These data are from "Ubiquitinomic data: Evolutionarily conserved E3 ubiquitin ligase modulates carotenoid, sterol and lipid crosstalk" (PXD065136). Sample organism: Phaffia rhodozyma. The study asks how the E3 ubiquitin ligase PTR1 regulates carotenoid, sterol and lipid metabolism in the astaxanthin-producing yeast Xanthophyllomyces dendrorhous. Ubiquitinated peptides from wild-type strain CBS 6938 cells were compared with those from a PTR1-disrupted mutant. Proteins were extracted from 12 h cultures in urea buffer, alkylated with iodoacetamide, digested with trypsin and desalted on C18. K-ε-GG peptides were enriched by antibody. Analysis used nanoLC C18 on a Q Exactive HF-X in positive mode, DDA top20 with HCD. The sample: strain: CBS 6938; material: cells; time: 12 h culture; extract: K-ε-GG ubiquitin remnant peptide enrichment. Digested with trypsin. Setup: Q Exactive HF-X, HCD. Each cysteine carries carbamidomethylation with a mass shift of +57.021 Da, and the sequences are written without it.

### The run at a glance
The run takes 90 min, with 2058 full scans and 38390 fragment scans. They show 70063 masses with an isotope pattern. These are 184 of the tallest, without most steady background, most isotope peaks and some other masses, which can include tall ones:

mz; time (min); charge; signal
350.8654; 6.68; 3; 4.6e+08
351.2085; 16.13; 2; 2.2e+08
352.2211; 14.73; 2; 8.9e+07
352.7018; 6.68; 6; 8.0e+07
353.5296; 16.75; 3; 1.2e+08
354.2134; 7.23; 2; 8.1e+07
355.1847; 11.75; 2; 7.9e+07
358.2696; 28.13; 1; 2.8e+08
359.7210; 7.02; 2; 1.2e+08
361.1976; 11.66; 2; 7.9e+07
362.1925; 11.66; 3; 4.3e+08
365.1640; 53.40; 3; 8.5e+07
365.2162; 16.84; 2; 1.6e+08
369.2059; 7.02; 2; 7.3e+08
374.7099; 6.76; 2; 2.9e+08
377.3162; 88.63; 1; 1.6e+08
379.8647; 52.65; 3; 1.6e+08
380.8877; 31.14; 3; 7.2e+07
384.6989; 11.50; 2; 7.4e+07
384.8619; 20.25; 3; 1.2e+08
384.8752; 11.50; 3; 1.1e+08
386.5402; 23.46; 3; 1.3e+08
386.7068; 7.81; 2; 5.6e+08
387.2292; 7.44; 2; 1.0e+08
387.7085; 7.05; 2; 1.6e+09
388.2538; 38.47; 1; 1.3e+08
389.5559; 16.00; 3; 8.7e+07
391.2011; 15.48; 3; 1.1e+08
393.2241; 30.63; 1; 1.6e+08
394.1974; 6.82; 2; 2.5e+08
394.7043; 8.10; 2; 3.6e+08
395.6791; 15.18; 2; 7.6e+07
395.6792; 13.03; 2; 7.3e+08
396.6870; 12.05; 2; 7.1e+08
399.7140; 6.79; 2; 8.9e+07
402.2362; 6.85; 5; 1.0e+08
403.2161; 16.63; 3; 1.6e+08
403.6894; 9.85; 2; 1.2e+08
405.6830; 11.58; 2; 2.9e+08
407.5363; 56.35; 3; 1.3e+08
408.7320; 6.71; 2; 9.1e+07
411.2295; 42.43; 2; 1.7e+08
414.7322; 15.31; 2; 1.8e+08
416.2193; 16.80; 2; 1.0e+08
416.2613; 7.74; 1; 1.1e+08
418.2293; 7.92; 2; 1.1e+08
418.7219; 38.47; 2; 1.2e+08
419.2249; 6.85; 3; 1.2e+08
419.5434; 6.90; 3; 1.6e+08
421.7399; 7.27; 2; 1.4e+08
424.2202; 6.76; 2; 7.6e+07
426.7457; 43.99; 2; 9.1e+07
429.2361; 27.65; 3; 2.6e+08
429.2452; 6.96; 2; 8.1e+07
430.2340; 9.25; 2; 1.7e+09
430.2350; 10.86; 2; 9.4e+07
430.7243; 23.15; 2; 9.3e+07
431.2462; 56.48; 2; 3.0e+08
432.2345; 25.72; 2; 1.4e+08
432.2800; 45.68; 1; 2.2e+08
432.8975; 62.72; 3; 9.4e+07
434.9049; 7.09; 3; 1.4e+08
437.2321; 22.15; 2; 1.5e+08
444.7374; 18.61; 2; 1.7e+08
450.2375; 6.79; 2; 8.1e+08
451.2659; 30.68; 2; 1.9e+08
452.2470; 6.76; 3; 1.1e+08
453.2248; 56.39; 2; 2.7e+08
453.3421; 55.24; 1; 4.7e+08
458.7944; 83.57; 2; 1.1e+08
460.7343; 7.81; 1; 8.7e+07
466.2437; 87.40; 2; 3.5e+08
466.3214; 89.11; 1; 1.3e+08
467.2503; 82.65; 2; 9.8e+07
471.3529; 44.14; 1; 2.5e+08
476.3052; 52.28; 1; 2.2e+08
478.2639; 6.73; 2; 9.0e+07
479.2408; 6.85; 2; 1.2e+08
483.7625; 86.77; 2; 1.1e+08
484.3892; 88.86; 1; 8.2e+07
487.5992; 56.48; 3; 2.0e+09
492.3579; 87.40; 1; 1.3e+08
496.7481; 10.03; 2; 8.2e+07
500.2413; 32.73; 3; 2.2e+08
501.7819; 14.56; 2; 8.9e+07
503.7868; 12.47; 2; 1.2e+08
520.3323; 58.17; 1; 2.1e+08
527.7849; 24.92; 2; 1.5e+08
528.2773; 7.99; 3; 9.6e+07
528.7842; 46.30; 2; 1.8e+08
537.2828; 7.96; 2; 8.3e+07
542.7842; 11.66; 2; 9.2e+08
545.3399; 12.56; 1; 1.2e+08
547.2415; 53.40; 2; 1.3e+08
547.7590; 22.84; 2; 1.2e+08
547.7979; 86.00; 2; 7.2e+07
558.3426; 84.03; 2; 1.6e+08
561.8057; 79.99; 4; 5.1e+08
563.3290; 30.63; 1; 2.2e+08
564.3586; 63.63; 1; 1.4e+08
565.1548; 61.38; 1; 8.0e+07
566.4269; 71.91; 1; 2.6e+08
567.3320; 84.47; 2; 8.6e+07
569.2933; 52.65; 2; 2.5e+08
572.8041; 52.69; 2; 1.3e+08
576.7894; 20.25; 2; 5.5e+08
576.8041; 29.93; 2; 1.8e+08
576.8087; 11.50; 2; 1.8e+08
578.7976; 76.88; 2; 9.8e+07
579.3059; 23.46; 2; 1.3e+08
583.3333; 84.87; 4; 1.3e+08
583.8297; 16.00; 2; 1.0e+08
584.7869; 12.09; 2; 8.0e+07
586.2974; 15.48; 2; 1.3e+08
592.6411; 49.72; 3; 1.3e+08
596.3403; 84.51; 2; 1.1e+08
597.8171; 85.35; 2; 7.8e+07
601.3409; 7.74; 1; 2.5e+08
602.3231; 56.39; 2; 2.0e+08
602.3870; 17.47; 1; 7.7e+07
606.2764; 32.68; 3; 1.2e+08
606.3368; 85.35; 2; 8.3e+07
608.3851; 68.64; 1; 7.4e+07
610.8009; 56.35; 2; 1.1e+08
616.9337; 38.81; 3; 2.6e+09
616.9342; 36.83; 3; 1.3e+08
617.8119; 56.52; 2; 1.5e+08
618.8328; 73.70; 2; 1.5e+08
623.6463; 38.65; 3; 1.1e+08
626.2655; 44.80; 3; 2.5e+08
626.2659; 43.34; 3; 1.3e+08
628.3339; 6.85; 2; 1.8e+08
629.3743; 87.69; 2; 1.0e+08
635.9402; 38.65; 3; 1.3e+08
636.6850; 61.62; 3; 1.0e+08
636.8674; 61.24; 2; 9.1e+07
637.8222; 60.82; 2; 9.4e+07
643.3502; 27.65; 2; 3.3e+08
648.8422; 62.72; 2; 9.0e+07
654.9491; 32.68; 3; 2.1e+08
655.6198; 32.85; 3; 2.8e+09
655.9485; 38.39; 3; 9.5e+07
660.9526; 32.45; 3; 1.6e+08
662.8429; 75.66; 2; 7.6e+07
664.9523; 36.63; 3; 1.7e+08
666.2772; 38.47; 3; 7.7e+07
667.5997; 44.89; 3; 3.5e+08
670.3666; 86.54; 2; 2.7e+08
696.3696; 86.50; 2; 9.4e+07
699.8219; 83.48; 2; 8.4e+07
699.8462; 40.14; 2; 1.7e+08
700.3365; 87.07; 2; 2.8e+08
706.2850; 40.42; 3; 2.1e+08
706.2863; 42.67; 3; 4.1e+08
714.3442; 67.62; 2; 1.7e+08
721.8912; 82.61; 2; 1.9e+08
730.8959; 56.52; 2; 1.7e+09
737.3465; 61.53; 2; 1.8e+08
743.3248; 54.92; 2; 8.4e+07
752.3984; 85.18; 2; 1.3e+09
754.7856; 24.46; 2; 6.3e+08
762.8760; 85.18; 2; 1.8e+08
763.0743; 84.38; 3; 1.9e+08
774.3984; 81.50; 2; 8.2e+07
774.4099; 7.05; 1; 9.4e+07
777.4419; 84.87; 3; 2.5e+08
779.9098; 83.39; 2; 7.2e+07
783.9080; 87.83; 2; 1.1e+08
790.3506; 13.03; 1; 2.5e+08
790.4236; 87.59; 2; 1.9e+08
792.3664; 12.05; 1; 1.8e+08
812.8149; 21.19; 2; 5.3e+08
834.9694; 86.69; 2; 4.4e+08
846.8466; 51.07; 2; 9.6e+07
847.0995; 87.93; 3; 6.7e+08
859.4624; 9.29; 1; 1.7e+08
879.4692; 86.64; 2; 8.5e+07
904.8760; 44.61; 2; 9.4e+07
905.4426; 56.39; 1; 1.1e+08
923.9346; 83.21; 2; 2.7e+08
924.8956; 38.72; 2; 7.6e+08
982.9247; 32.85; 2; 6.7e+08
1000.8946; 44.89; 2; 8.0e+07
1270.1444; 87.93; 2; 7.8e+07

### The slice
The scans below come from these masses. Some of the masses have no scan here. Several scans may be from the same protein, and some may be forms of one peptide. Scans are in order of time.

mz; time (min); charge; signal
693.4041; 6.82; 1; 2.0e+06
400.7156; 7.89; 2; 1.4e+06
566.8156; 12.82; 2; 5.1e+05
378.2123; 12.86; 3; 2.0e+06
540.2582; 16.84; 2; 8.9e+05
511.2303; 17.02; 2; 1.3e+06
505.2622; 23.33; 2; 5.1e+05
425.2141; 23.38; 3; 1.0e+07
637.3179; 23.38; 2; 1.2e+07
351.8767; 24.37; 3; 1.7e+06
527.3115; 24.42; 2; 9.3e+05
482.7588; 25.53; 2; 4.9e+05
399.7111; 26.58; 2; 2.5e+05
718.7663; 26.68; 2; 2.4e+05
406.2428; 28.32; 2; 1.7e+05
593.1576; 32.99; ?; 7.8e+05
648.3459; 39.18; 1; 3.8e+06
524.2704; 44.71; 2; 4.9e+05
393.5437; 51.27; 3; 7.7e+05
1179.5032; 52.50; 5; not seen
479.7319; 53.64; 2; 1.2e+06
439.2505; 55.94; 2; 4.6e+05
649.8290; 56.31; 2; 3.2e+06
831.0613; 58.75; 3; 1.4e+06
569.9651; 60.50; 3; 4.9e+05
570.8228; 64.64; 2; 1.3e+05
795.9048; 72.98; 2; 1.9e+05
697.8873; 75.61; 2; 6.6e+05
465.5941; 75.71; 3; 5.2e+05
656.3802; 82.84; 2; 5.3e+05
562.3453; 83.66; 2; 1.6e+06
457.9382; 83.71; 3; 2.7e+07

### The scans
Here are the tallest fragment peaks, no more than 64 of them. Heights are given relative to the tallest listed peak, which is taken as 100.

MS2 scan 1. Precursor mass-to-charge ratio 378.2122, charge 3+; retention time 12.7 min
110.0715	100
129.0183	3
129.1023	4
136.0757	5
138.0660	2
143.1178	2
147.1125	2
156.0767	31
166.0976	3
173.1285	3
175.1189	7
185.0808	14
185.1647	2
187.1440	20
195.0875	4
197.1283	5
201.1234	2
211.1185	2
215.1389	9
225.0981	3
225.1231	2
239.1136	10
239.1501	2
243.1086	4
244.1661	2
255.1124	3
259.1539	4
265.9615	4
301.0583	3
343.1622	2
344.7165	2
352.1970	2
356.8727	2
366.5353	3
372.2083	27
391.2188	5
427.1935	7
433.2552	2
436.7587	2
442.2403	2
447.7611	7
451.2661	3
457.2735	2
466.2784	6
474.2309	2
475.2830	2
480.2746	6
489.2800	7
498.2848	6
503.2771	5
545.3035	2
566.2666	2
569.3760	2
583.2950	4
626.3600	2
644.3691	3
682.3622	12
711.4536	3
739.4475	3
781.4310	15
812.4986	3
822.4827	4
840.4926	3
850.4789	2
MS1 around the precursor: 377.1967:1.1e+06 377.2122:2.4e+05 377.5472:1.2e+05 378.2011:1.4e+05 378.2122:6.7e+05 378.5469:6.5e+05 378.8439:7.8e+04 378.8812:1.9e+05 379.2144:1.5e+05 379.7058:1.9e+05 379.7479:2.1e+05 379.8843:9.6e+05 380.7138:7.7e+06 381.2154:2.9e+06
Annotation: 156.0767 = y1, 243.1086 = y2, 427.1935 = y4, 583.2950 = y5, 682.3622 = y6, 781.4310 = y7, 391.2188 = y7++, 447.7611 = y8++, 498.2848 = y9++, 239.1136 = b2, 352.1970 = b3, 451.2661 = b4, 489.2800 = b9++, 138.0660 = y1-H2O, 225.0981 = y2-H2O, 566.2666 = y5-NH3, 433.2552 = b4-H2O, 344.7165 = b6-H2O++, 436.7587 = b8-H2O++, 480.2746 = b9-H2O++, 211.1185 = a2, 372.2083 = precursor-H2O+++, 187.1440 = internal TL-CO, 197.1283 = internal TL-H2O, 215.1389 = internal TL, 110.0715 = imm H
Candidates:
1. HTLVVRPSSH (prob. 99%)

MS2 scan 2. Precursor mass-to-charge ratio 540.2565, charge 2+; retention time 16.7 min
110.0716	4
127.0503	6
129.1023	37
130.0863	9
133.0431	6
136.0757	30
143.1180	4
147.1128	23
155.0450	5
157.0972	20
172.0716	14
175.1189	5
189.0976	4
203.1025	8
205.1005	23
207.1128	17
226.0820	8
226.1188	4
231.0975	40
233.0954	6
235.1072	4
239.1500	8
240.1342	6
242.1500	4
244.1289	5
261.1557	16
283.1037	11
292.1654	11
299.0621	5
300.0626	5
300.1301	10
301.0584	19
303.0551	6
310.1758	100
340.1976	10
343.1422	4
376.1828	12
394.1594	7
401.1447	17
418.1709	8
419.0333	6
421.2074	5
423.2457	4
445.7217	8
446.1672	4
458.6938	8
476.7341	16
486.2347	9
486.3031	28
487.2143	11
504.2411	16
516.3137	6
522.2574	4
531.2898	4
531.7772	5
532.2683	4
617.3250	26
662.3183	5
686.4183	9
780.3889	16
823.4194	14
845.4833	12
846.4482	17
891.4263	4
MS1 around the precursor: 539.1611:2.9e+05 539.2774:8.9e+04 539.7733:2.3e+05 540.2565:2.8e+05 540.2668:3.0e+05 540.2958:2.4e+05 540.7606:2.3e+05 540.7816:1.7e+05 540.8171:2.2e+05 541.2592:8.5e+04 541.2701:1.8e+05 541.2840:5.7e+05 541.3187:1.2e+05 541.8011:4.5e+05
Annotation: 147.1128 = y1, 261.1557 = y2, 376.1828 = y3, 504.2411 = y4, 617.3250 = y5, 780.3889 = y6, 172.0716 = b2, 300.1301 = b3, 129.1023 = y1-H2O, 130.0863 = y1-NH3, 244.1289 = y2-NH3, 486.2347 = y4-H2O, 487.2143 = y4-NH3, 891.4263 = y7-NH3, 445.7217 = y7-H2O++, 155.0450 = b2-NH3, 283.1037 = b3-NH3, 446.1672 = b4-NH3, 136.0757 = imm Y
Candidates:
1. GNQYIQDNK (prob. 90%)

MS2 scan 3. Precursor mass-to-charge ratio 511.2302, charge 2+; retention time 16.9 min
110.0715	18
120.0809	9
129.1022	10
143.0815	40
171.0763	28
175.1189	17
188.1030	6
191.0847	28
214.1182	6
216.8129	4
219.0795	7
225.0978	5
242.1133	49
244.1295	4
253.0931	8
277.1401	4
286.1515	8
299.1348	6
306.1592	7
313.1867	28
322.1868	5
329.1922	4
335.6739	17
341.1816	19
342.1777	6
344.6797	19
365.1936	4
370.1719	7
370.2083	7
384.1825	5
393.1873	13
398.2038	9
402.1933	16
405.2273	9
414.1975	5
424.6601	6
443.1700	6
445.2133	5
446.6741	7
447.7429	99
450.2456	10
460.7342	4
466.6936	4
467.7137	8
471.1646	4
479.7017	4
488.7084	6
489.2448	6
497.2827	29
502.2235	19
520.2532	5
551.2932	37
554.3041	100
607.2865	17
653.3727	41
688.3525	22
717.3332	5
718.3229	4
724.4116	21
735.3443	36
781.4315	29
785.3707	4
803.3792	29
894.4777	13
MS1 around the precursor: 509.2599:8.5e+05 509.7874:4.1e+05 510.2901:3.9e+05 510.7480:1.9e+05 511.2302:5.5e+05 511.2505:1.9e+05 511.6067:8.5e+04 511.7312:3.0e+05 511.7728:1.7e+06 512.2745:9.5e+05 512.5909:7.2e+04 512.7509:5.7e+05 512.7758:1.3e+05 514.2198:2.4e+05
Annotation: 175.1189 = y1, 322.1868 = y2, 450.2456 = y3, 551.2932 = y4, 688.3525 = y5, 344.6797 = y5++, 803.3792 = y6, 402.1933 = y6++, 467.7137 = y7++, 219.0795 = b2, 471.1646 = b4, 335.6739 = y5-H2O++, 785.3707 = y6-H2O, 393.1873 = y6-H2O++, 191.0847 = a2, 443.1700 = a4, 502.2235 = precursor-H2O++, 110.0715 = imm H, 120.0809 = imm F
Candidates:
1. SMDHTQFR (prob. 99%)

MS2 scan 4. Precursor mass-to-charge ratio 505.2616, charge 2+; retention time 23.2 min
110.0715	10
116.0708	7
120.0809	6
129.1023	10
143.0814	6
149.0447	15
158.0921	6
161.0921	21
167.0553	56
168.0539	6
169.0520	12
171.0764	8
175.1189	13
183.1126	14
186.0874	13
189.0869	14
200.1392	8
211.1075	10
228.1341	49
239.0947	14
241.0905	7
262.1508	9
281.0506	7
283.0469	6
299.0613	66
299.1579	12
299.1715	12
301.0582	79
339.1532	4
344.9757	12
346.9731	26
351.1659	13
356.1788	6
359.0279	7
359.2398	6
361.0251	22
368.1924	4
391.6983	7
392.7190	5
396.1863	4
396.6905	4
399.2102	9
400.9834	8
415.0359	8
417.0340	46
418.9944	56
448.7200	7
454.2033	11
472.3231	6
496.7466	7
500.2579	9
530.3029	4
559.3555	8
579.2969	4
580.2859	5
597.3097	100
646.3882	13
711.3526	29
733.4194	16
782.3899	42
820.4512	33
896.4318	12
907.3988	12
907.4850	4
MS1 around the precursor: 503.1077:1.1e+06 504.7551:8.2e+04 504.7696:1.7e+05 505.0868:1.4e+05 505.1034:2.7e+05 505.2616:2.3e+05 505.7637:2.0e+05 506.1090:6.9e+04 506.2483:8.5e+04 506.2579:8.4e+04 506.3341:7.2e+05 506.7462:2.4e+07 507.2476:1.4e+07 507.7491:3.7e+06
Annotation: 175.1189 = y1, 262.1508 = y2, 399.2102 = y3, 500.2579 = y4, 597.3097 = y5, 299.1579 = y5++, 711.3526 = y6, 356.1788 = y6++, 782.3899 = y7, 391.6983 = y7++, 896.4318 = y8, 448.7200 = y8++, 228.1341 = b2, 299.1715 = b3, 158.0921 = y1-NH3, 579.2969 = y5-H2O, 580.2859 = y5-NH3, 211.1075 = b2-NH3, 396.1863 = b4-NH3, 200.1392 = a2, 496.7466 = precursor-NH3++, 110.0715 = imm H
Candidates:
1. LNANPTHSR (prob. 99%)

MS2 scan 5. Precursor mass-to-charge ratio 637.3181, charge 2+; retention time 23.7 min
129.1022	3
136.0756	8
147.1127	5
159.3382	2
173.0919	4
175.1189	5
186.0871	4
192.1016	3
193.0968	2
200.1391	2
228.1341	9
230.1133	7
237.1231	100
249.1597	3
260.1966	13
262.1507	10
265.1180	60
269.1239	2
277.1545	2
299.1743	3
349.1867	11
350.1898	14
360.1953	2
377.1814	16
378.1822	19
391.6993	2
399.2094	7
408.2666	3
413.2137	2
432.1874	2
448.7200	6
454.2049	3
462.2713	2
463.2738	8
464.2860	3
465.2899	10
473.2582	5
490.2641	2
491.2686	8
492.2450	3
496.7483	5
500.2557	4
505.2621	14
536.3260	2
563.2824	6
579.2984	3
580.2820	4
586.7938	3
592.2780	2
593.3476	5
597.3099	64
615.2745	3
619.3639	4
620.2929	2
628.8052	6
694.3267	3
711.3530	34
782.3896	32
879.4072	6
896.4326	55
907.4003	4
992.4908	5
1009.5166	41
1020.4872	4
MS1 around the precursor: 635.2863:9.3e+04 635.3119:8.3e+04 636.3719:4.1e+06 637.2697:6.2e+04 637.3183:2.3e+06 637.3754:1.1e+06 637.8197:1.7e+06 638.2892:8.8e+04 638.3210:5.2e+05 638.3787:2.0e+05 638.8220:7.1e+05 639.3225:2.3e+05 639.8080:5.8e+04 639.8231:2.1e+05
Relative to scan 4, this peptide measures about 264.11 Da heavier. The peaks in common include that scan's y3, y4, y5, y6, y7, y7++, y8 and y8++. Moved by the same mass: scan 4's b2 to 492.2450 (b4 here), b3 to 563.2824 (b5 here).
Annotation: 175.1189 = y1, 262.1507 = y2, 399.2094 = y3, 500.2557 = y4, 597.3099 = y5, 711.3530 = y6, 782.3896 = y7, 391.6993 = y7++, 896.4326 = y8, 448.7200 = y8++, 1009.5166 = y9, 505.2621 = y9++, 586.7938 = y10++, 265.1180 = b2, 492.2450 = b4, 563.2824 = b5, 579.2984 = y5-H2O, 580.2820 = y5-NH3, 694.3267 = y6-NH3, 879.4072 = y8-NH3, 992.4908 = y9-NH3, 496.7483 = y9-NH3++, 360.1953 = b3-H2O, 237.1231 = a2, 628.8052 = precursor-NH3++, 186.0871 = internal NA, 200.1391 = internal LN-CO, 228.1341 = internal LN, 249.1597 = internal YL-CO, 277.1545 = internal YL, 413.2137 = internal LNAN, 136.0756 = imm Y
Candidates:
1. TYLNANPTHSR (prob. 99%)

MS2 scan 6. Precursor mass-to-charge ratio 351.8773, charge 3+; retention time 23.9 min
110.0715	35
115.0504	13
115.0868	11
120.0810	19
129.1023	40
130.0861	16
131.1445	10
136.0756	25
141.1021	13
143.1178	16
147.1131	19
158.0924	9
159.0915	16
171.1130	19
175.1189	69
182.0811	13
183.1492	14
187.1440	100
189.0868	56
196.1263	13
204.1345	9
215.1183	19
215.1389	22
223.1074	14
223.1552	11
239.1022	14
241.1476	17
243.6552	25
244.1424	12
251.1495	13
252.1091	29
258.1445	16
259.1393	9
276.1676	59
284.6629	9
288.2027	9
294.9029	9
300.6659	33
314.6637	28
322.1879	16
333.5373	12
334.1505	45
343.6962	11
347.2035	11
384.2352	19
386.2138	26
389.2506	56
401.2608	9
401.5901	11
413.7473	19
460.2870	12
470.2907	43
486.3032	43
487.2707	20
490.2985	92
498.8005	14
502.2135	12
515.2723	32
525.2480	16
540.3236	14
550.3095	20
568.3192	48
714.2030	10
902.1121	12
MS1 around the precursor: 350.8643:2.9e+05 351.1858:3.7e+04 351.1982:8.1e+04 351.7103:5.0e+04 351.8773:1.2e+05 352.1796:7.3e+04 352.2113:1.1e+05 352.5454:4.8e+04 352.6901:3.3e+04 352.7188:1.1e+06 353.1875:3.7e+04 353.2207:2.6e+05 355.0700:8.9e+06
Annotation: 175.1189 = y1, 276.1676 = y2, 389.2506 = y3, 486.3032 = y4, 243.6552 = y4++, 413.7473 = y7++, 470.2907 = y8++, 498.8005 = y9++, 115.0504 = b2, 384.2352 = b4, 241.1476 = b5++, 568.3192 = b6, 284.6629 = b6++, 158.0924 = y1-NH3, 259.1393 = y2-NH3, 550.3095 = b6-H2O, 540.3236 = a6
Candidates:
1. GGLRPSPITR (prob. 99%)

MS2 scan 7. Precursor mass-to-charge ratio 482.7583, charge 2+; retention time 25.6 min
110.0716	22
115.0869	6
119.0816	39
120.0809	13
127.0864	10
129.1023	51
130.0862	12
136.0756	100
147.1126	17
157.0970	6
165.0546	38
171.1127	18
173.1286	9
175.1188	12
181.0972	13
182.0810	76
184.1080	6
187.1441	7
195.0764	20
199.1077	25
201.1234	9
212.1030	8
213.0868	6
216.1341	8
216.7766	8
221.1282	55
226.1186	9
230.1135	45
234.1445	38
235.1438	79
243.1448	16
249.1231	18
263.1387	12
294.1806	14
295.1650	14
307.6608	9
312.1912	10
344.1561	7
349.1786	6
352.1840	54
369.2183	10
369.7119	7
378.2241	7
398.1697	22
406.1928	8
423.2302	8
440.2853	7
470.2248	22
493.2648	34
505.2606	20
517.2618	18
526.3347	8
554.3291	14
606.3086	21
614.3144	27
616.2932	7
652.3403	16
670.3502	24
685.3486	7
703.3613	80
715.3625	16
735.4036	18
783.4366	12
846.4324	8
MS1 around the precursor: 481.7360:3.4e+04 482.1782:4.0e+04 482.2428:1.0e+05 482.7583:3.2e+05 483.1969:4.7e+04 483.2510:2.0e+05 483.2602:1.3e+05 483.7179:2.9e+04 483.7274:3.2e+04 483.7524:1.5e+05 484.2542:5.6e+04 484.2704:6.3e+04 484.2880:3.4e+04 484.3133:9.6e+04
Annotation: 182.0810 = y1, 295.1650 = y2, 493.2648 = y4, 735.4036 = y6, 230.1135 = b2, 344.1561 = b3, 670.3502 = b6, 783.4366 = b7, 846.4324 = y7-NH3, 423.2302 = y7-H2O++, 212.1030 = b2-H2O, 213.0868 = b2-NH3, 652.3403 = b6-H2O, 294.1806 = internal PTI-H2O, 312.1912 = internal PTI, 440.2853 = internal KPTI, 136.0756 = imm Y
Candidates:
1. TQNKPTIY (prob. 98%)

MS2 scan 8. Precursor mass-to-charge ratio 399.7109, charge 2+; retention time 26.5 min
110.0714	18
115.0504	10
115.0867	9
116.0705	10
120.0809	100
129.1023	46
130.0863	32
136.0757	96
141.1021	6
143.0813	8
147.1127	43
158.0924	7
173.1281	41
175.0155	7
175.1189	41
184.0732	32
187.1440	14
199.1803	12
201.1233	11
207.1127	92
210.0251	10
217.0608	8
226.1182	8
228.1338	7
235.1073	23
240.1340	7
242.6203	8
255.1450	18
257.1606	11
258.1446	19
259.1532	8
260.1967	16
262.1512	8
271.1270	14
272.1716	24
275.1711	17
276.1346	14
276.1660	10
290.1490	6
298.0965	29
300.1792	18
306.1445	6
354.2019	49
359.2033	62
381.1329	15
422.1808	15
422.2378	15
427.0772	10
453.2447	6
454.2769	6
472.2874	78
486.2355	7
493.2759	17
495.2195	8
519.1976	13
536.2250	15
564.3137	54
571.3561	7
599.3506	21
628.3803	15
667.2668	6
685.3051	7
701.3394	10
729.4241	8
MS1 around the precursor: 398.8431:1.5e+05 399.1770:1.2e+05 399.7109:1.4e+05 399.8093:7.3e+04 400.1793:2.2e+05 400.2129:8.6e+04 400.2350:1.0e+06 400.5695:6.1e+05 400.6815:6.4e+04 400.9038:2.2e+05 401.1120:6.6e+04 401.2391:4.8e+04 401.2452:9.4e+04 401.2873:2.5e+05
Annotation: 147.1127 = y1, 275.1711 = y2, 422.2378 = y3, 493.2759 = y4, 564.3137 = y5, 235.1073 = b2, 306.1445 = b3, 129.1023 = y1-H2O, 130.0863 = y1-NH3, 257.1606 = y2-H2O, 258.1446 = y2-NH3, 207.1127 = a2, 290.1490 = internal AAF, 120.0809 = imm F, 136.0757 = imm Y
Candidates:
1. AYAAFQK (prob. 99%)

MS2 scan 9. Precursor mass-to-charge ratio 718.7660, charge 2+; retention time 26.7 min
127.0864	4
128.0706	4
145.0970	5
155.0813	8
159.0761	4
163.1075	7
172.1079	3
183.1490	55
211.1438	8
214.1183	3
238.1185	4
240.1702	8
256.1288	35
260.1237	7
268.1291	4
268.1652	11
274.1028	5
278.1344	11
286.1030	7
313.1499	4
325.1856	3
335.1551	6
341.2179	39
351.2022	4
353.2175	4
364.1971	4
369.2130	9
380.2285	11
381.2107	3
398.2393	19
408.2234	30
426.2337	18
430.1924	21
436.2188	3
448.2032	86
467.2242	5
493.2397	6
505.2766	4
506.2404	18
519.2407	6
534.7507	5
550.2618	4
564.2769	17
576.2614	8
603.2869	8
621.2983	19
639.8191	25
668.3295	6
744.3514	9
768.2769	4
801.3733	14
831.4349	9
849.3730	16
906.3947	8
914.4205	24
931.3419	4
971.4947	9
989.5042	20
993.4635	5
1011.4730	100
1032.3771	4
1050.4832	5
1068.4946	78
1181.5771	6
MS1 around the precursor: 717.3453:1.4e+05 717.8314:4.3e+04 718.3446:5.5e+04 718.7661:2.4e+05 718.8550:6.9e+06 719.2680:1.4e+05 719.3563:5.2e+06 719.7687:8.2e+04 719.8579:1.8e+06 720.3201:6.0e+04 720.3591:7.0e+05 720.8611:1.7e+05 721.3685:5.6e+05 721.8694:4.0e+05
Annotation: 768.2769 = y6, 931.3419 = y7, 1032.3771 = y8, 159.0761 = b2, 274.1028 = b3
Candidates:
1. SADMTYCEGCSR (prob. 90%)

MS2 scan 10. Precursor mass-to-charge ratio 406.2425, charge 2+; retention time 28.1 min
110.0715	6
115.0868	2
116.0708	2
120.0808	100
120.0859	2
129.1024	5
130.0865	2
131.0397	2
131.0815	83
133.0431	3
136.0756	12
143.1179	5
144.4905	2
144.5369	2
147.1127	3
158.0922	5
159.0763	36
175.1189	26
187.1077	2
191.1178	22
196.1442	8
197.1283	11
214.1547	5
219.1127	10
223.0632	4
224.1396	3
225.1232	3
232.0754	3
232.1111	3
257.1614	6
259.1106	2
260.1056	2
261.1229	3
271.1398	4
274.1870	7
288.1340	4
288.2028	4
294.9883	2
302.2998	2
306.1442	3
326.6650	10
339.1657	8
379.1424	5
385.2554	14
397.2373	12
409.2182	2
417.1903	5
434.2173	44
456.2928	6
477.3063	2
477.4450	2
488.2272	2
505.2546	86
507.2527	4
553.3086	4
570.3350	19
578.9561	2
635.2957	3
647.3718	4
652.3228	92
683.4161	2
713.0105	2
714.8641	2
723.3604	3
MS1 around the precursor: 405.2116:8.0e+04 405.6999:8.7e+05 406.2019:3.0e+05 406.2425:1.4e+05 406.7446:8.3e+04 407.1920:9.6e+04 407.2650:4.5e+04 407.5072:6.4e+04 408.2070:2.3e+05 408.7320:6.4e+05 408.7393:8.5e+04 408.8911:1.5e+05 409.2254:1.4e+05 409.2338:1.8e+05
Annotation: 175.1189 = y1, 288.2028 = y2, 385.2554 = y3, 456.2928 = y4, 570.3350 = y5, 683.4161 = y6, 158.0922 = y1-NH3, 553.3086 = y5-NH3, 224.1396 = b2-H2O, 225.1232 = b2-NH3, 339.1657 = b3-NH3, 409.2182 = b4-H2O, 507.2527 = b5-NH3, 214.1547 = a2, 397.2373 = precursor-H2O++
Candidates:
1. QLNAPLR (prob. 99%)
Looks chimeric with: SAFACVR, charge 2, m/z 405.70; its peaks: 159.0763 = b2, 274.1870 = y2, 306.1442 = b3, 434.2173 = y3, 505.2546 = y4, 652.3228 = y5, 723.3604 = y6

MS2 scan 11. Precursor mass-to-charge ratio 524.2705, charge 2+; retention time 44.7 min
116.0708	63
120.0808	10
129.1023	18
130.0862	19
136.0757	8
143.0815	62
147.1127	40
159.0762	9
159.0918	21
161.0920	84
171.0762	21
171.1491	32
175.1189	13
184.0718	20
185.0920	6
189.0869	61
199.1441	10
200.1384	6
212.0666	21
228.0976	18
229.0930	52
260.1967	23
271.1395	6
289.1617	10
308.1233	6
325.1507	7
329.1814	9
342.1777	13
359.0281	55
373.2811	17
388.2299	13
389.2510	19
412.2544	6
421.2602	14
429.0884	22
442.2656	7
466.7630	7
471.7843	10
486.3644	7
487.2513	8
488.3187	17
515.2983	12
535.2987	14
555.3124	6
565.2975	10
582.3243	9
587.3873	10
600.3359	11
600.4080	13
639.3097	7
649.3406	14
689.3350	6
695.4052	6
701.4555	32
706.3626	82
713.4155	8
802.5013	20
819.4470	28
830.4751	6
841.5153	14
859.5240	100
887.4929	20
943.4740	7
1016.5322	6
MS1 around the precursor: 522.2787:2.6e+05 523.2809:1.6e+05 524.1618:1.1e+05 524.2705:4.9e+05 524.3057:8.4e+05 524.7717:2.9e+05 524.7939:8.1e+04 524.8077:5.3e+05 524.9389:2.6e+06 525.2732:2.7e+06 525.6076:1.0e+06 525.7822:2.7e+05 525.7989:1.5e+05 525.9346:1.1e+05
Annotation: 175.1189 = y1, 289.1617 = y2, 388.2299 = y3, 535.2987 = y4, 649.3406 = y5, 706.3626 = y6, 819.4470 = y7, 229.0930 = b2, 342.1777 = b3, 689.3350 = y6-NH3, 212.0666 = b2-NH3, 325.1507 = b3-NH3, 120.0808 = imm F
Candidates:
1. NNLGNFVNR (prob. 99%)
Looks chimeric with: STGTTNLLIK, charge 2, m/z 524.31; its peaks: 147.1127 = y1, 189.0869 = b2, 260.1967 = y2, 373.2811 = y3, 486.3644 = y4, 600.4080 = y5, 701.4555 = y6, 802.5013 = y7, 859.5240 = y8

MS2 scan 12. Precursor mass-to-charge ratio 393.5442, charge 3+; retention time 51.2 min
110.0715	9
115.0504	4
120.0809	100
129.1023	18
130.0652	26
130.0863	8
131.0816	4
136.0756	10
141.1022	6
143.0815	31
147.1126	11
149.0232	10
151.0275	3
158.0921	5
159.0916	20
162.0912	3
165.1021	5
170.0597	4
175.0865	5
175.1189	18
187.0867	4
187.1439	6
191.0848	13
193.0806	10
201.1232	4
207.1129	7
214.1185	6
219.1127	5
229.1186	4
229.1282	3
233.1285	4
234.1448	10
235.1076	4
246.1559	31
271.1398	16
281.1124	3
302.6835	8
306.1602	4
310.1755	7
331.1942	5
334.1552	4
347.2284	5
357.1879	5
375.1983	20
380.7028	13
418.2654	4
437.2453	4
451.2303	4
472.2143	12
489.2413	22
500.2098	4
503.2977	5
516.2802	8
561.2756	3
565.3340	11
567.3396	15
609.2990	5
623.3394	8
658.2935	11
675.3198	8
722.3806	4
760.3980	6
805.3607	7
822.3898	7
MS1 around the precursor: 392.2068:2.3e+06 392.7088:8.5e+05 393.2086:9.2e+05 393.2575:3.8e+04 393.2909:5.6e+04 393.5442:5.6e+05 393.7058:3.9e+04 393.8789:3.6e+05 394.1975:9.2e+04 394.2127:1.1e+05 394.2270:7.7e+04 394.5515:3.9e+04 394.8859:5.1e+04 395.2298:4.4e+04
Annotation: 147.1126 = y1, 310.1755 = y2, 623.3394 = y5, 760.3980 = y6, 380.7028 = y6++, 437.2453 = y7++, 516.2802 = y9++, 235.1076 = b2, 129.1023 = y1-H2O, 130.0863 = y1-NH3, 207.1129 = a2, 451.2303 = internal LHAE, 110.0715 = imm H, 120.0809 = imm F, 136.0756 = imm Y
Candidates:
1. FSALHAEIYK (prob. 99%)

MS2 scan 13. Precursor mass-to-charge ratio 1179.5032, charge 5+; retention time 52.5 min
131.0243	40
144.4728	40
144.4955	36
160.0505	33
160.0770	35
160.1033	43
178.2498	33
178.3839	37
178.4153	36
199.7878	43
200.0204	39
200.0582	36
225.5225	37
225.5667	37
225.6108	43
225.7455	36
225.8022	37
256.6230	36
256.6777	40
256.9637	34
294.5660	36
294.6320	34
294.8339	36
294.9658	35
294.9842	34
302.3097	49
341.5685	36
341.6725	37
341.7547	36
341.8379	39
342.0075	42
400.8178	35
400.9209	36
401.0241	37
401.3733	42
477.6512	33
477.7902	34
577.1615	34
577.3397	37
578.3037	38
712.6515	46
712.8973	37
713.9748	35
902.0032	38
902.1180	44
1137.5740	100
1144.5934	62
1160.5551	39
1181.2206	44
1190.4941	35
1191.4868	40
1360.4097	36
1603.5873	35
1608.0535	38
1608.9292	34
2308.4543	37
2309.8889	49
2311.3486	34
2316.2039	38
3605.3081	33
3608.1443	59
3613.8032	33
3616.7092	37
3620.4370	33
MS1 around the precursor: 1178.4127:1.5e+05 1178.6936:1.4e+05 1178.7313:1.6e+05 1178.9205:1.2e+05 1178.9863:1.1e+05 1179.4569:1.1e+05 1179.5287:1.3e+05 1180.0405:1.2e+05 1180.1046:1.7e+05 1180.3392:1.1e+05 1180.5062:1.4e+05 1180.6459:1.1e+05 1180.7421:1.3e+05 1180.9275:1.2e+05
Annotation: -
Candidates: no reliable match

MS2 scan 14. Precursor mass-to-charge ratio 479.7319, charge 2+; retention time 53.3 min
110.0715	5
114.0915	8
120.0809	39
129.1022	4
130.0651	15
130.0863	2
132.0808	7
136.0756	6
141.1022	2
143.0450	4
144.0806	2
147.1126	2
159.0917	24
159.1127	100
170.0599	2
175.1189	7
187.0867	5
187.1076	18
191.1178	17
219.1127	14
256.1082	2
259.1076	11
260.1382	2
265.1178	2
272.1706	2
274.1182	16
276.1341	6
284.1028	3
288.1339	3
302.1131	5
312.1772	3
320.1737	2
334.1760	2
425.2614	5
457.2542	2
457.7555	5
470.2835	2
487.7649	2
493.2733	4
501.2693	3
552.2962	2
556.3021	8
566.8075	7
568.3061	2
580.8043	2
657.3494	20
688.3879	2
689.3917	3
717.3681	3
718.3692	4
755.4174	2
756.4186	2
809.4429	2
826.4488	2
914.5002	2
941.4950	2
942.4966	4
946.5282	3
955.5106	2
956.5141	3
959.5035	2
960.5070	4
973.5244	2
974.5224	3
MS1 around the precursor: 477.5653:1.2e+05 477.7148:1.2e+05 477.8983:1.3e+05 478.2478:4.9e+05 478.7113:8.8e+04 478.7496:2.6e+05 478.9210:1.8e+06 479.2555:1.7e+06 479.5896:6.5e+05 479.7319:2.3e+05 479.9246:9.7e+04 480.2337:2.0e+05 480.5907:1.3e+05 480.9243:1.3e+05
Annotation: 175.1189 = y1, 312.1772 = y2, 425.2614 = y3, 556.3021 = y4, 657.3494 = y5, 302.1131 = b2, 320.1737 = y5-H2O++, 284.1028 = b2-H2O, 274.1182 = a2, 110.0715 = imm H, 159.0917 = imm W
Candidates:
1. DWTMLHR (prob. 99%)

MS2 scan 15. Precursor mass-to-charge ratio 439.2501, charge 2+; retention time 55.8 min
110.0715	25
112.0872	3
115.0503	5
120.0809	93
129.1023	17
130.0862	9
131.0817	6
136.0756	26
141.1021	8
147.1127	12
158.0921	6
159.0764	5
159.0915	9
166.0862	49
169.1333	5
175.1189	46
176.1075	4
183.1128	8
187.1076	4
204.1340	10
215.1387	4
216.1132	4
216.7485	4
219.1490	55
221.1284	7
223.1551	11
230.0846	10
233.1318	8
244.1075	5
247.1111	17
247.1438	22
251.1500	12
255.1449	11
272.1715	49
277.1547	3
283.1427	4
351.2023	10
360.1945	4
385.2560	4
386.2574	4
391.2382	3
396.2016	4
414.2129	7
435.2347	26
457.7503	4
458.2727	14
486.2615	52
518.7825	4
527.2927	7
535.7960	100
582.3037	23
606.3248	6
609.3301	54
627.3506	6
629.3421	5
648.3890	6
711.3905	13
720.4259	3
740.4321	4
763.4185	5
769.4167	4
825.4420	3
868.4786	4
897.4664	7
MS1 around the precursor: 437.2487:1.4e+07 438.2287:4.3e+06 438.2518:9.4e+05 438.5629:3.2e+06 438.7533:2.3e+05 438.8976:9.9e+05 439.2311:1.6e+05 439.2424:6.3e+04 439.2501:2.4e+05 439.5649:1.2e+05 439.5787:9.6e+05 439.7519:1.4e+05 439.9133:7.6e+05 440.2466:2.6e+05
Annotation: 147.1127 = y1, 204.1340 = y2, 351.2023 = y3, 627.3506 = y5, 740.4321 = y6, 251.1500 = b2, 414.2129 = b3, 527.2927 = b4, 129.1023 = y1-H2O, 130.0862 = y1-NH3, 187.1076 = y2-NH3, 396.2016 = b3-H2O, 255.1449 = b4-H2O++, 223.1551 = a2, 110.0715 = imm H, 120.0809 = imm F, 136.0756 = imm Y
Candidates:
1. HLYLFGK (prob. 99%)

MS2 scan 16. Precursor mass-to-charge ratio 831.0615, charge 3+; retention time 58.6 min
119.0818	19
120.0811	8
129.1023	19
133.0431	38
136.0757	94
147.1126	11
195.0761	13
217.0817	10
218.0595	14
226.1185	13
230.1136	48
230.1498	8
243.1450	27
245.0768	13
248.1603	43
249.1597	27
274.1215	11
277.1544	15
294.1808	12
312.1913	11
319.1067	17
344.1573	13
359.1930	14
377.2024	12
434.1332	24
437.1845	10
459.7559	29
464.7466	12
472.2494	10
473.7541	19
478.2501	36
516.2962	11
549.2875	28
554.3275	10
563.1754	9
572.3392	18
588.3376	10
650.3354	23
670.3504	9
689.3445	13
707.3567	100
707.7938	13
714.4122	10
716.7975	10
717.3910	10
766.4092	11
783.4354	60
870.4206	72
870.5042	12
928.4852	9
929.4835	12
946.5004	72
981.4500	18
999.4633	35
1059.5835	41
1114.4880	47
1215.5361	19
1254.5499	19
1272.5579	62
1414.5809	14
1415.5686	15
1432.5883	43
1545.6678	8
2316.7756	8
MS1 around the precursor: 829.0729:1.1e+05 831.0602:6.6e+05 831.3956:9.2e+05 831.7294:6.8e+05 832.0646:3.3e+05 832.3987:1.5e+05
Compared with scan 7, the neutral mass is about 1526.66 Da heavier. Shared peaks include scan 7's b2, b3, b6 and b7.
Annotation: 147.1126 = y1, 248.1603 = y2, 377.2024 = y3, 478.2501 = y4, 549.2875 = y5, 650.3354 = y6, 707.3567 = y7, 870.4206 = y8, 999.4633 = y9, 1114.4880 = y10, 1215.5361 = y11, 1272.5579 = y12, 1432.5883 = y13, 716.7975 = y13++, 1545.6678 = y14, 230.1136 = b2, 344.1573 = b3, 472.2494 = b4, 670.3504 = b6, 783.4354 = b7, 946.5004 = b8, 473.7541 = b8++, 1059.5835 = b9, 689.3445 = b12++, 129.1023 = y1-H2O, 230.1498 = y2-H2O, 359.1930 = y3-H2O, 981.4500 = y9-H2O, 1254.5499 = y12-H2O, 1414.5809 = y13-H2O, 1415.5686 = y13-NH3, 707.7938 = y13-H2O++, 766.4092 = b7-NH3, 928.4852 = b8-H2O, 464.7466 = b8-H2O++, 217.0817 = internal TD, 218.0595 = internal CG, 243.1450 = internal NK, 245.0768 = internal DE, 249.1597 = internal IY-CO, 274.1215 = internal IC, 277.1544 = internal IY, 294.1808 = internal PTI-H2O, 312.1913 = internal PTI, 319.1067 = internal CGT, 434.1332 = internal CGTD, 437.1845 = internal YIC, 588.3376 = internal PTIYI, 133.0431 = imm C(cam), 136.0757 = imm Y
Candidates:
1. TQNKPTIYICGTDEYGTATETK (prob. 99%)

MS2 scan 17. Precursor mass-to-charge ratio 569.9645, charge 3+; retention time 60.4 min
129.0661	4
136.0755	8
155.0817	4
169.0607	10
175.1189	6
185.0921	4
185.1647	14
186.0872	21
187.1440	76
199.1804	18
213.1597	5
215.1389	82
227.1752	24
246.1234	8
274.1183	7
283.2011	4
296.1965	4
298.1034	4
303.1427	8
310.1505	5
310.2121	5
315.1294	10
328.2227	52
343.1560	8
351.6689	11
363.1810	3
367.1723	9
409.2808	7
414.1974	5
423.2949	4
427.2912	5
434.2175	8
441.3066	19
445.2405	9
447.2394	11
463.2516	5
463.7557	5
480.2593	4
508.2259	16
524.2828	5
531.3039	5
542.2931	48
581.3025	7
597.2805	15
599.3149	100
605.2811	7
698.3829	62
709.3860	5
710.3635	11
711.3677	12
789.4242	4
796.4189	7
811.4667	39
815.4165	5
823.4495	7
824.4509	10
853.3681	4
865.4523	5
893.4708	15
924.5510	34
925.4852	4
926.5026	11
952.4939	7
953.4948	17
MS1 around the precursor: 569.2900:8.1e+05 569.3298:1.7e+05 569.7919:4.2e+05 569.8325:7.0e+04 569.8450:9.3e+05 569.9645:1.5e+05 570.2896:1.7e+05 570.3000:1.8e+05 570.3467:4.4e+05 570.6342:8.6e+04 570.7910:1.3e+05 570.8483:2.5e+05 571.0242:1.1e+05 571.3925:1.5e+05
Annotation: 709.3860 = y6, 796.4189 = y7, 893.4708 = y8, 447.2394 = y8++, 508.2259 = b5, 605.2811 = b6, 303.1427 = b6++, 351.6689 = b7++, 815.4165 = b8, 343.1560 = b7-NH3++
Candidates:
1. AANHNPPIPSSTFNLK (prob. 90%)
Looks chimeric with: GQELLYAGMR, charge 2, m/z 569.29; its peaks: 175.1189 = y1, 186.0872 = b2, 315.1294 = b3, 363.1810 = y3, 434.2175 = y4, 597.2805 = y5, 710.3635 = y6, 823.4495 = y7, 952.4939 = y8

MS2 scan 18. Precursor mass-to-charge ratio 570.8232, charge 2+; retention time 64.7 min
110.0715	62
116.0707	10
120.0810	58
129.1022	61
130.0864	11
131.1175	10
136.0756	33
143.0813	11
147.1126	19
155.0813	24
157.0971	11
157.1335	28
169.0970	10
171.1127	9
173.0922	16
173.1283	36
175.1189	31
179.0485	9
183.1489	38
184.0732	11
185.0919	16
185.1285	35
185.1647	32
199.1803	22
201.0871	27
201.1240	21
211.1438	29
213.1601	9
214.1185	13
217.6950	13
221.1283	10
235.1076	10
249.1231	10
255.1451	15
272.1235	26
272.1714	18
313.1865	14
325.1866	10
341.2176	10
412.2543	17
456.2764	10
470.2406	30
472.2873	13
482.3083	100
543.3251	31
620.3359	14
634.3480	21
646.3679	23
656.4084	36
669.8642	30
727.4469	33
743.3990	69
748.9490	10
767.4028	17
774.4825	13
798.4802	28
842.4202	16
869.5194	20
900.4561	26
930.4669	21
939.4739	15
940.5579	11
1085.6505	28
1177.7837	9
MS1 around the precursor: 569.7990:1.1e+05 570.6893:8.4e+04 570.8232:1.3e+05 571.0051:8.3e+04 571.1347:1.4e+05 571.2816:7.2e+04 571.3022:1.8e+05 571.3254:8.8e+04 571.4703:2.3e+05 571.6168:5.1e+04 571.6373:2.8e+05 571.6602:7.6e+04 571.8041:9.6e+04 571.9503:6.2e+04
Annotation: 175.1189 = y1, 272.1714 = y2, 472.2873 = y4, 543.3251 = y5, 656.4084 = y6, 727.4469 = y7, 798.4802 = y8, 869.5194 = y9, 940.5579 = y10, 201.0871 = b2, 272.1235 = b3, 255.1451 = y2-NH3, 173.0922 = a2, 214.1185 = internal AAA
Candidates:
1. AEAAAALASLPR (prob. 99%)

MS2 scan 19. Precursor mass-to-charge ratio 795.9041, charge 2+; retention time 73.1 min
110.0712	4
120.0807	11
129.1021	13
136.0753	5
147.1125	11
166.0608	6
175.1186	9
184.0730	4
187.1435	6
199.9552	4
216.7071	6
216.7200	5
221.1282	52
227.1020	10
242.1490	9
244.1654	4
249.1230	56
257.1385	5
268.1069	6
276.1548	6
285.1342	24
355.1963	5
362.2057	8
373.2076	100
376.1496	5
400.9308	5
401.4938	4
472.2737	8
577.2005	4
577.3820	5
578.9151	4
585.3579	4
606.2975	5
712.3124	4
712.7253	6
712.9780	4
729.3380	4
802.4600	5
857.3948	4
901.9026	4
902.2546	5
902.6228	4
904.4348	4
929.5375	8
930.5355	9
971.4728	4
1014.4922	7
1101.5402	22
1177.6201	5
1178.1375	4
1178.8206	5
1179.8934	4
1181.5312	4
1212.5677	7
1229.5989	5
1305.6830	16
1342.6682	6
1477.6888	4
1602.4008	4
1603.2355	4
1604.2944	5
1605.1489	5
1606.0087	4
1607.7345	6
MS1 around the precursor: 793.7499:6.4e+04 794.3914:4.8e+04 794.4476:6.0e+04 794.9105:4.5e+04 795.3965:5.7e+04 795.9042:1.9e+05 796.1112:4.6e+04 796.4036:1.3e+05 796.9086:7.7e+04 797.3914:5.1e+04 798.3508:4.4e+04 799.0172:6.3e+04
Annotation: 147.1125 = y1, 276.1548 = y2, 373.2076 = y3, 472.2737 = y4, 585.3579 = y5, 1101.5402 = y10, 1229.5989 = y11, 249.1230 = b2, 362.2057 = b3, 129.1021 = y1-H2O, 355.1963 = y3-H2O, 1212.5677 = y11-NH3, 606.2975 = y11-H2O++, 221.1282 = a2, 227.1020 = internal PE, 242.1490 = internal LQ, 120.0807 = imm F
Candidates:
1. TFLQGNETDLVPEK (prob. 99%)

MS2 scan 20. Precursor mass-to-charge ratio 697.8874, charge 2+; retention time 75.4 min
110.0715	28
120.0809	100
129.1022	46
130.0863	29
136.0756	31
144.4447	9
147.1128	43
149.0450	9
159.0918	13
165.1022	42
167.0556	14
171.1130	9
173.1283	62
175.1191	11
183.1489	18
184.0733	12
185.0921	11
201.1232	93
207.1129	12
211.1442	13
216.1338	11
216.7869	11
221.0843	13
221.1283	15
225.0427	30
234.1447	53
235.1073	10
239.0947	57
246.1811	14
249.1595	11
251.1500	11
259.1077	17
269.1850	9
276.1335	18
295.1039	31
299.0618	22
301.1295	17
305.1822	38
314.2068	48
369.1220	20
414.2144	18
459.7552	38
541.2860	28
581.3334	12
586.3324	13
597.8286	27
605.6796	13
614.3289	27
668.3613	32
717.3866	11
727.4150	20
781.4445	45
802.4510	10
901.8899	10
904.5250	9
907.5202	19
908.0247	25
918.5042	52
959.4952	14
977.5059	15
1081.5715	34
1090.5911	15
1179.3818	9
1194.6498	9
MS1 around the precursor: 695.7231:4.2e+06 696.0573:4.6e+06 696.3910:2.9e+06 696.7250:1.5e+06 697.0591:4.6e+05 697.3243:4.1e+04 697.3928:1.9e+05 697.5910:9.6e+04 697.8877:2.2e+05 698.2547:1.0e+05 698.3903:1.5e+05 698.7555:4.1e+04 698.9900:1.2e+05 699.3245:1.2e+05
Annotation: 147.1128 = y1, 234.1447 = y2, 305.1822 = y3, 581.3334 = y5, 668.3613 = y6, 781.4445 = y7, 918.5042 = y8, 459.7552 = y8++, 1081.5715 = y9, 541.2860 = y9++, 1194.6498 = y10, 597.8286 = y10++, 201.1232 = b2, 314.2068 = b3, 614.3289 = b5, 727.4150 = b6, 977.5059 = b8, 1090.5911 = b9, 129.1022 = y1-H2O, 130.0863 = y1-NH3, 216.1338 = y2-H2O, 959.4952 = b8-H2O, 173.1283 = a2, 586.3324 = a5, 251.1500 = internal HL, 301.1295 = internal YH, 414.2144 = internal LYH, 110.0715 = imm H, 136.0756 = imm Y
Candidates:
1. SLLYHLSYIASK (prob. 99%)

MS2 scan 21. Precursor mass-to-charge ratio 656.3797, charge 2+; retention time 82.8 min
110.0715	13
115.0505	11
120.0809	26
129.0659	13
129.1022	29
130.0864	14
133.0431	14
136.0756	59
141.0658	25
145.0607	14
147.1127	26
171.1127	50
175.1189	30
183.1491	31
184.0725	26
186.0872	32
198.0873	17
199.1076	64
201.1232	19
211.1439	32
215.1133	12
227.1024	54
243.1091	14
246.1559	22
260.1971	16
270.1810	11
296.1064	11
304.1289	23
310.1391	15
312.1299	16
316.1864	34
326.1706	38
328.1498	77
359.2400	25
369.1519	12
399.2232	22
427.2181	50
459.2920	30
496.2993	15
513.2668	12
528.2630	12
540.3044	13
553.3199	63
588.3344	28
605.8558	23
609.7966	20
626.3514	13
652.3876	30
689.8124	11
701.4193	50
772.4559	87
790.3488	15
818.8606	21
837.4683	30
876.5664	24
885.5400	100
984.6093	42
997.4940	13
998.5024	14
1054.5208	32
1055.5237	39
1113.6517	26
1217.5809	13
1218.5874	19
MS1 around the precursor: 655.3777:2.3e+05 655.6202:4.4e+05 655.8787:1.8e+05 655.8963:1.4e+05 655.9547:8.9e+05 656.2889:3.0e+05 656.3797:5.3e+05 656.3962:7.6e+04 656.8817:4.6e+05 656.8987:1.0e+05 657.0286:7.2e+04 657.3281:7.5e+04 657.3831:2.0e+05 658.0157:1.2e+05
Annotation: 147.1127 = y1, 260.1971 = y2, 459.2920 = y4, 588.3344 = y5, 701.4193 = y6, 772.4559 = y7, 885.5400 = y8, 984.6093 = y9, 1113.6517 = y10, 605.8558 = y11++, 199.1076 = b2, 328.1498 = b3, 427.2181 = b4, 540.3044 = b5, 129.1022 = y1-H2O, 130.0864 = y1-NH3, 310.1391 = b3-H2O, 171.1127 = a2, 399.2232 = a4, 326.1706 = internal PEV
Candidates:
1. TPEVLALEAQIK (prob. 99%)
Looks chimeric with: GGAGSGGGSCYGCGQVGHLAR, charge 3, m/z 655.62; its peaks: 115.0505 = b2, 175.1189 = y1, 186.0872 = b3, 243.1091 = b4, 246.1559 = y2, 359.2400 = y3, 496.2993 = y4, 553.3199 = y5, 652.3876 = y6, 837.4683 = y8, 997.4940 = y9, 1054.5208 = y10, 1217.5809 = y11

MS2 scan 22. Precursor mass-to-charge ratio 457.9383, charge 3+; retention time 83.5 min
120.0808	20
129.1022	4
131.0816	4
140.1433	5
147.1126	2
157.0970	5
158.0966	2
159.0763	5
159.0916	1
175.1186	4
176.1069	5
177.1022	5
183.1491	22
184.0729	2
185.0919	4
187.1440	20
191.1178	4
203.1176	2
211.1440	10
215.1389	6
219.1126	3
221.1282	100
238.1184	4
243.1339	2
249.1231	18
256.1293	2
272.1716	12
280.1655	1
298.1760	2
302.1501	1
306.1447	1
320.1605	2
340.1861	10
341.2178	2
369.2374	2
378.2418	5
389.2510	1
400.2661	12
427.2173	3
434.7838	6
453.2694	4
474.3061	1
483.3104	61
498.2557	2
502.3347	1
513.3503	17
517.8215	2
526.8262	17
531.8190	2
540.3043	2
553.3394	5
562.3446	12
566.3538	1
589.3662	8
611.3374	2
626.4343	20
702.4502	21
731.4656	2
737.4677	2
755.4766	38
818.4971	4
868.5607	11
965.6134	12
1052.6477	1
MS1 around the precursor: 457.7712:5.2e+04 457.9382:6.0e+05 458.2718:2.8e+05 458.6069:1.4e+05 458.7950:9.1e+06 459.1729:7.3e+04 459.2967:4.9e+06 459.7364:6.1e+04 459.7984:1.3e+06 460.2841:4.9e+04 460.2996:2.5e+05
Annotation: 175.1186 = y1, 272.1716 = y2, 400.2661 = y3, 513.3503 = y4, 626.4343 = y5, 755.4766 = y6, 378.2418 = y6++, 868.5607 = y7, 434.7838 = y7++, 965.6134 = y8, 483.3104 = y8++, 1052.6477 = y9, 526.8262 = y9++, 562.3446 = y10++, 249.1231 = b2, 320.1605 = b3, 737.4677 = y6-H2O, 369.2374 = y6-H2O++, 474.3061 = y8-H2O++, 517.8215 = y9-H2O++, 553.3394 = y10-H2O++, 302.1501 = b3-H2O, 221.1282 = a2, 131.0816 = internal AS-CO, 157.0970 = internal SP-CO, 159.0763 = internal AS, 183.1491 = internal PI-CO, 185.0919 = internal SP, 191.1178 = internal FA-CO, 211.1440 = internal PI, 215.1389 = internal IE-CO, 219.1126 = internal FA, 238.1184 = internal ASP-H2O, 243.1339 = internal IE, 256.1293 = internal ASP, 280.1655 = internal SPI-H2O, 298.1760 = internal SPI, 306.1447 = internal FAS, 340.1861 = internal PIE, 427.2173 = internal SPIE, 453.2694 = internal PIEL, 566.3538 = internal PIELL, 120.0808 = imm F
Candidates:
1. TFASPIELLKPR (prob. 99%)

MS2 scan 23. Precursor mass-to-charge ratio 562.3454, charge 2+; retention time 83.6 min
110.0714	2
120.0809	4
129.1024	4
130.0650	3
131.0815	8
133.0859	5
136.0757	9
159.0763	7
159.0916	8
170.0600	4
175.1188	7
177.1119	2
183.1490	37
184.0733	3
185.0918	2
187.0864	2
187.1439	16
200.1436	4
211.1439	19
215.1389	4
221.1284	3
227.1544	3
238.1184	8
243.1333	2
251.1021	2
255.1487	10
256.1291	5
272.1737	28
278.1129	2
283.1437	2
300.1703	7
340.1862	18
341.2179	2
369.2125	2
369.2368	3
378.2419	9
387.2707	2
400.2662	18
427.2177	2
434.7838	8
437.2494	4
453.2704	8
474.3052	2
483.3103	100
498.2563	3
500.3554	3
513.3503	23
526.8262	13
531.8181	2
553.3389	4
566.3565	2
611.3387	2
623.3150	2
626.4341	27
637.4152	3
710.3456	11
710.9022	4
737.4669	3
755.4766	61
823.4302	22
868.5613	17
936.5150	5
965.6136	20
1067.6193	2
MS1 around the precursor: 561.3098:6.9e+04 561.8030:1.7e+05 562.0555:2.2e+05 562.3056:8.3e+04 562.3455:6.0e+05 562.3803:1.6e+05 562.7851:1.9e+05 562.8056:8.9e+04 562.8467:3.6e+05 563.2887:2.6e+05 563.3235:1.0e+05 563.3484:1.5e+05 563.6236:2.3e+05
Compared with scan 22, the neutral mass is about 248.12 Da lighter. Shared peaks include scan 22's y5, y6, y6++, y7, y7++, y8, y8++ and y9++.
Annotation: 175.1188 = y1, 272.1737 = y2, 400.2662 = y3, 513.3503 = y4, 626.4341 = y5, 755.4766 = y6, 378.2419 = y6++, 868.5613 = y7, 434.7838 = y7++, 965.6136 = y8, 483.3103 = y8++, 526.8262 = y9++, 159.0763 = b2, 256.1291 = b3, 369.2125 = b4, 498.2563 = b5, 611.3387 = b6, 737.4669 = y6-H2O, 369.2368 = y6-H2O++, 474.3052 = y8-H2O++, 238.1184 = b3-H2O, 131.0815 = a2, 341.2179 = a4, 553.3389 = precursor-H2O++, 183.1490 = internal PI-CO, 185.0918 = internal SP, 211.1439 = internal PI, 215.1389 = internal IE-CO, 243.1333 = internal IE, 340.1862 = internal PIE, 427.2177 = internal SPIE, 453.2704 = internal PIEL, 566.3565 = internal PIELL
Candidates:
1. ASPIELLKPR (prob. 99%)

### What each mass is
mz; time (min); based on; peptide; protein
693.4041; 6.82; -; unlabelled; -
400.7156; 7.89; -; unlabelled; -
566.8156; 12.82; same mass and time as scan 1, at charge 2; HTLVVRPSSH; methionine--tRNA ligase (A0A0F7SKF8)
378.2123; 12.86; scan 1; HTLVVRPSSH; methionine--tRNA ligase (A0A0F7SKF8)
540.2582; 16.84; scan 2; GNQYIQDNK; methionine--tRNA ligase (A0A0F7SKF8)
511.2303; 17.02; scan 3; SMDHTQFR; methionine--tRNA ligase (A0A0F7SKF8)
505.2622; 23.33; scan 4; LNANPTHSR; Phosphoribosylglycinamide formyltransferase (A0A0F7SH95)
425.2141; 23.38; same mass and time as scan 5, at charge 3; TYLNANPTHSR; Phosphoribosylglycinamide formyltransferase (A0A0F7SH95)
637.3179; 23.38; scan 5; TYLNANPTHSR; Phosphoribosylglycinamide formyltransferase (A0A0F7SH95)
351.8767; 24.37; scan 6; GGLRPSPITR; methionine--tRNA ligase (A0A0F7SKF8)
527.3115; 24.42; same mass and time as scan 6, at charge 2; GGLRPSPITR; methionine--tRNA ligase (A0A0F7SKF8)
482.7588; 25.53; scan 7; TQNKPTIY; methionine--tRNA ligase (A0A0F7SKF8)
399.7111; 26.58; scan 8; AYAAFQK; Phosphoribosylglycinamide formyltransferase (A0A0F7SH95)
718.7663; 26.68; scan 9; SADMTYCEGCSR; methionine--tRNA ligase (A0A0F7SKF8)
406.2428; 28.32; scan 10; QLNAPLR; methionine--tRNA ligase (A0A0F7SKF8)
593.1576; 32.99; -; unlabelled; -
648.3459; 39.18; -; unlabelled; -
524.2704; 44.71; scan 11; NNLGNFVNR; methionine--tRNA ligase (A0A0F7SKF8)
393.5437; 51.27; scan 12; FSALHAEIYK; methionine--tRNA ligase (A0A0F7SKF8)
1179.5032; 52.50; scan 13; unlabelled; -
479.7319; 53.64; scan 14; DWTMLHR; methionine--tRNA ligase (A0A0F7SKF8)
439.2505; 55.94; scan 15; HLYLFGK; DNA polymerase (A0A0F7SGR0)
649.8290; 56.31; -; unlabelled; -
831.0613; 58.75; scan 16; TQNKPTIYICGTDEYGTATETK; methionine--tRNA ligase (A0A0F7SKF8)
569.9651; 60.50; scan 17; AANHNPPIPSSTFNLK; Phosphoribosylglycinamide formyltransferase (A0A0F7SH95)
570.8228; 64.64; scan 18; AEAAAALASLPR; methionine--tRNA ligase (A0A0F7SKF8)
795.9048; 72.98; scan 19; TFLQGNETDLVPEK; DNA polymerase (A0A0F7SGR0)
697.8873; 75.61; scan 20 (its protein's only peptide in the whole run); SLLYHLSYIASK; Uncharacterized protein (A0A0F7SKG7) (rests on one peptide)
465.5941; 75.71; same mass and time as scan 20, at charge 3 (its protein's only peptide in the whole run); SLLYHLSYIASK; Uncharacterized protein (A0A0F7SKG7) (rests on one peptide)
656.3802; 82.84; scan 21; TPEVLALEAQIK; methionine--tRNA ligase (A0A0F7SKF8)
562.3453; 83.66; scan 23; ASPIELLKPR; methionine--tRNA ligase (A0A0F7SKF8)
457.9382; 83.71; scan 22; TFASPIELLKPR; methionine--tRNA ligase (A0A0F7SKF8)

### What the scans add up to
- Scans 1, 2, 3, 6, 7, 9, 10, 11, 12, 14, 16, 18, 21, 22 and 23: 15 peptides of methionine--tRNA ligase (A0A0F7SKF8, Phaffia rhodozyma). These scans cover residues 70-91, 106-115, 153-164, 194-205, 212-221, 265-274, 358-364, 432-440, 491-498, 511-519, 564-570 and 633-656 of its 703 residues.
- Scans 4, 5, 8 and 17: 4 peptides of Phosphoribosylglycinamide formyltransferase (A0A0F7SH95, Phaffia rhodozyma). These scans cover residues 47-73 and 134-140 of its 205 residues.
- Scans 15 and 19: 2 peptides of DNA polymerase (A0A0F7SGR0, Phaffia rhodozyma). These scans cover residues 407-413 and 448-461 of its 1506 residues.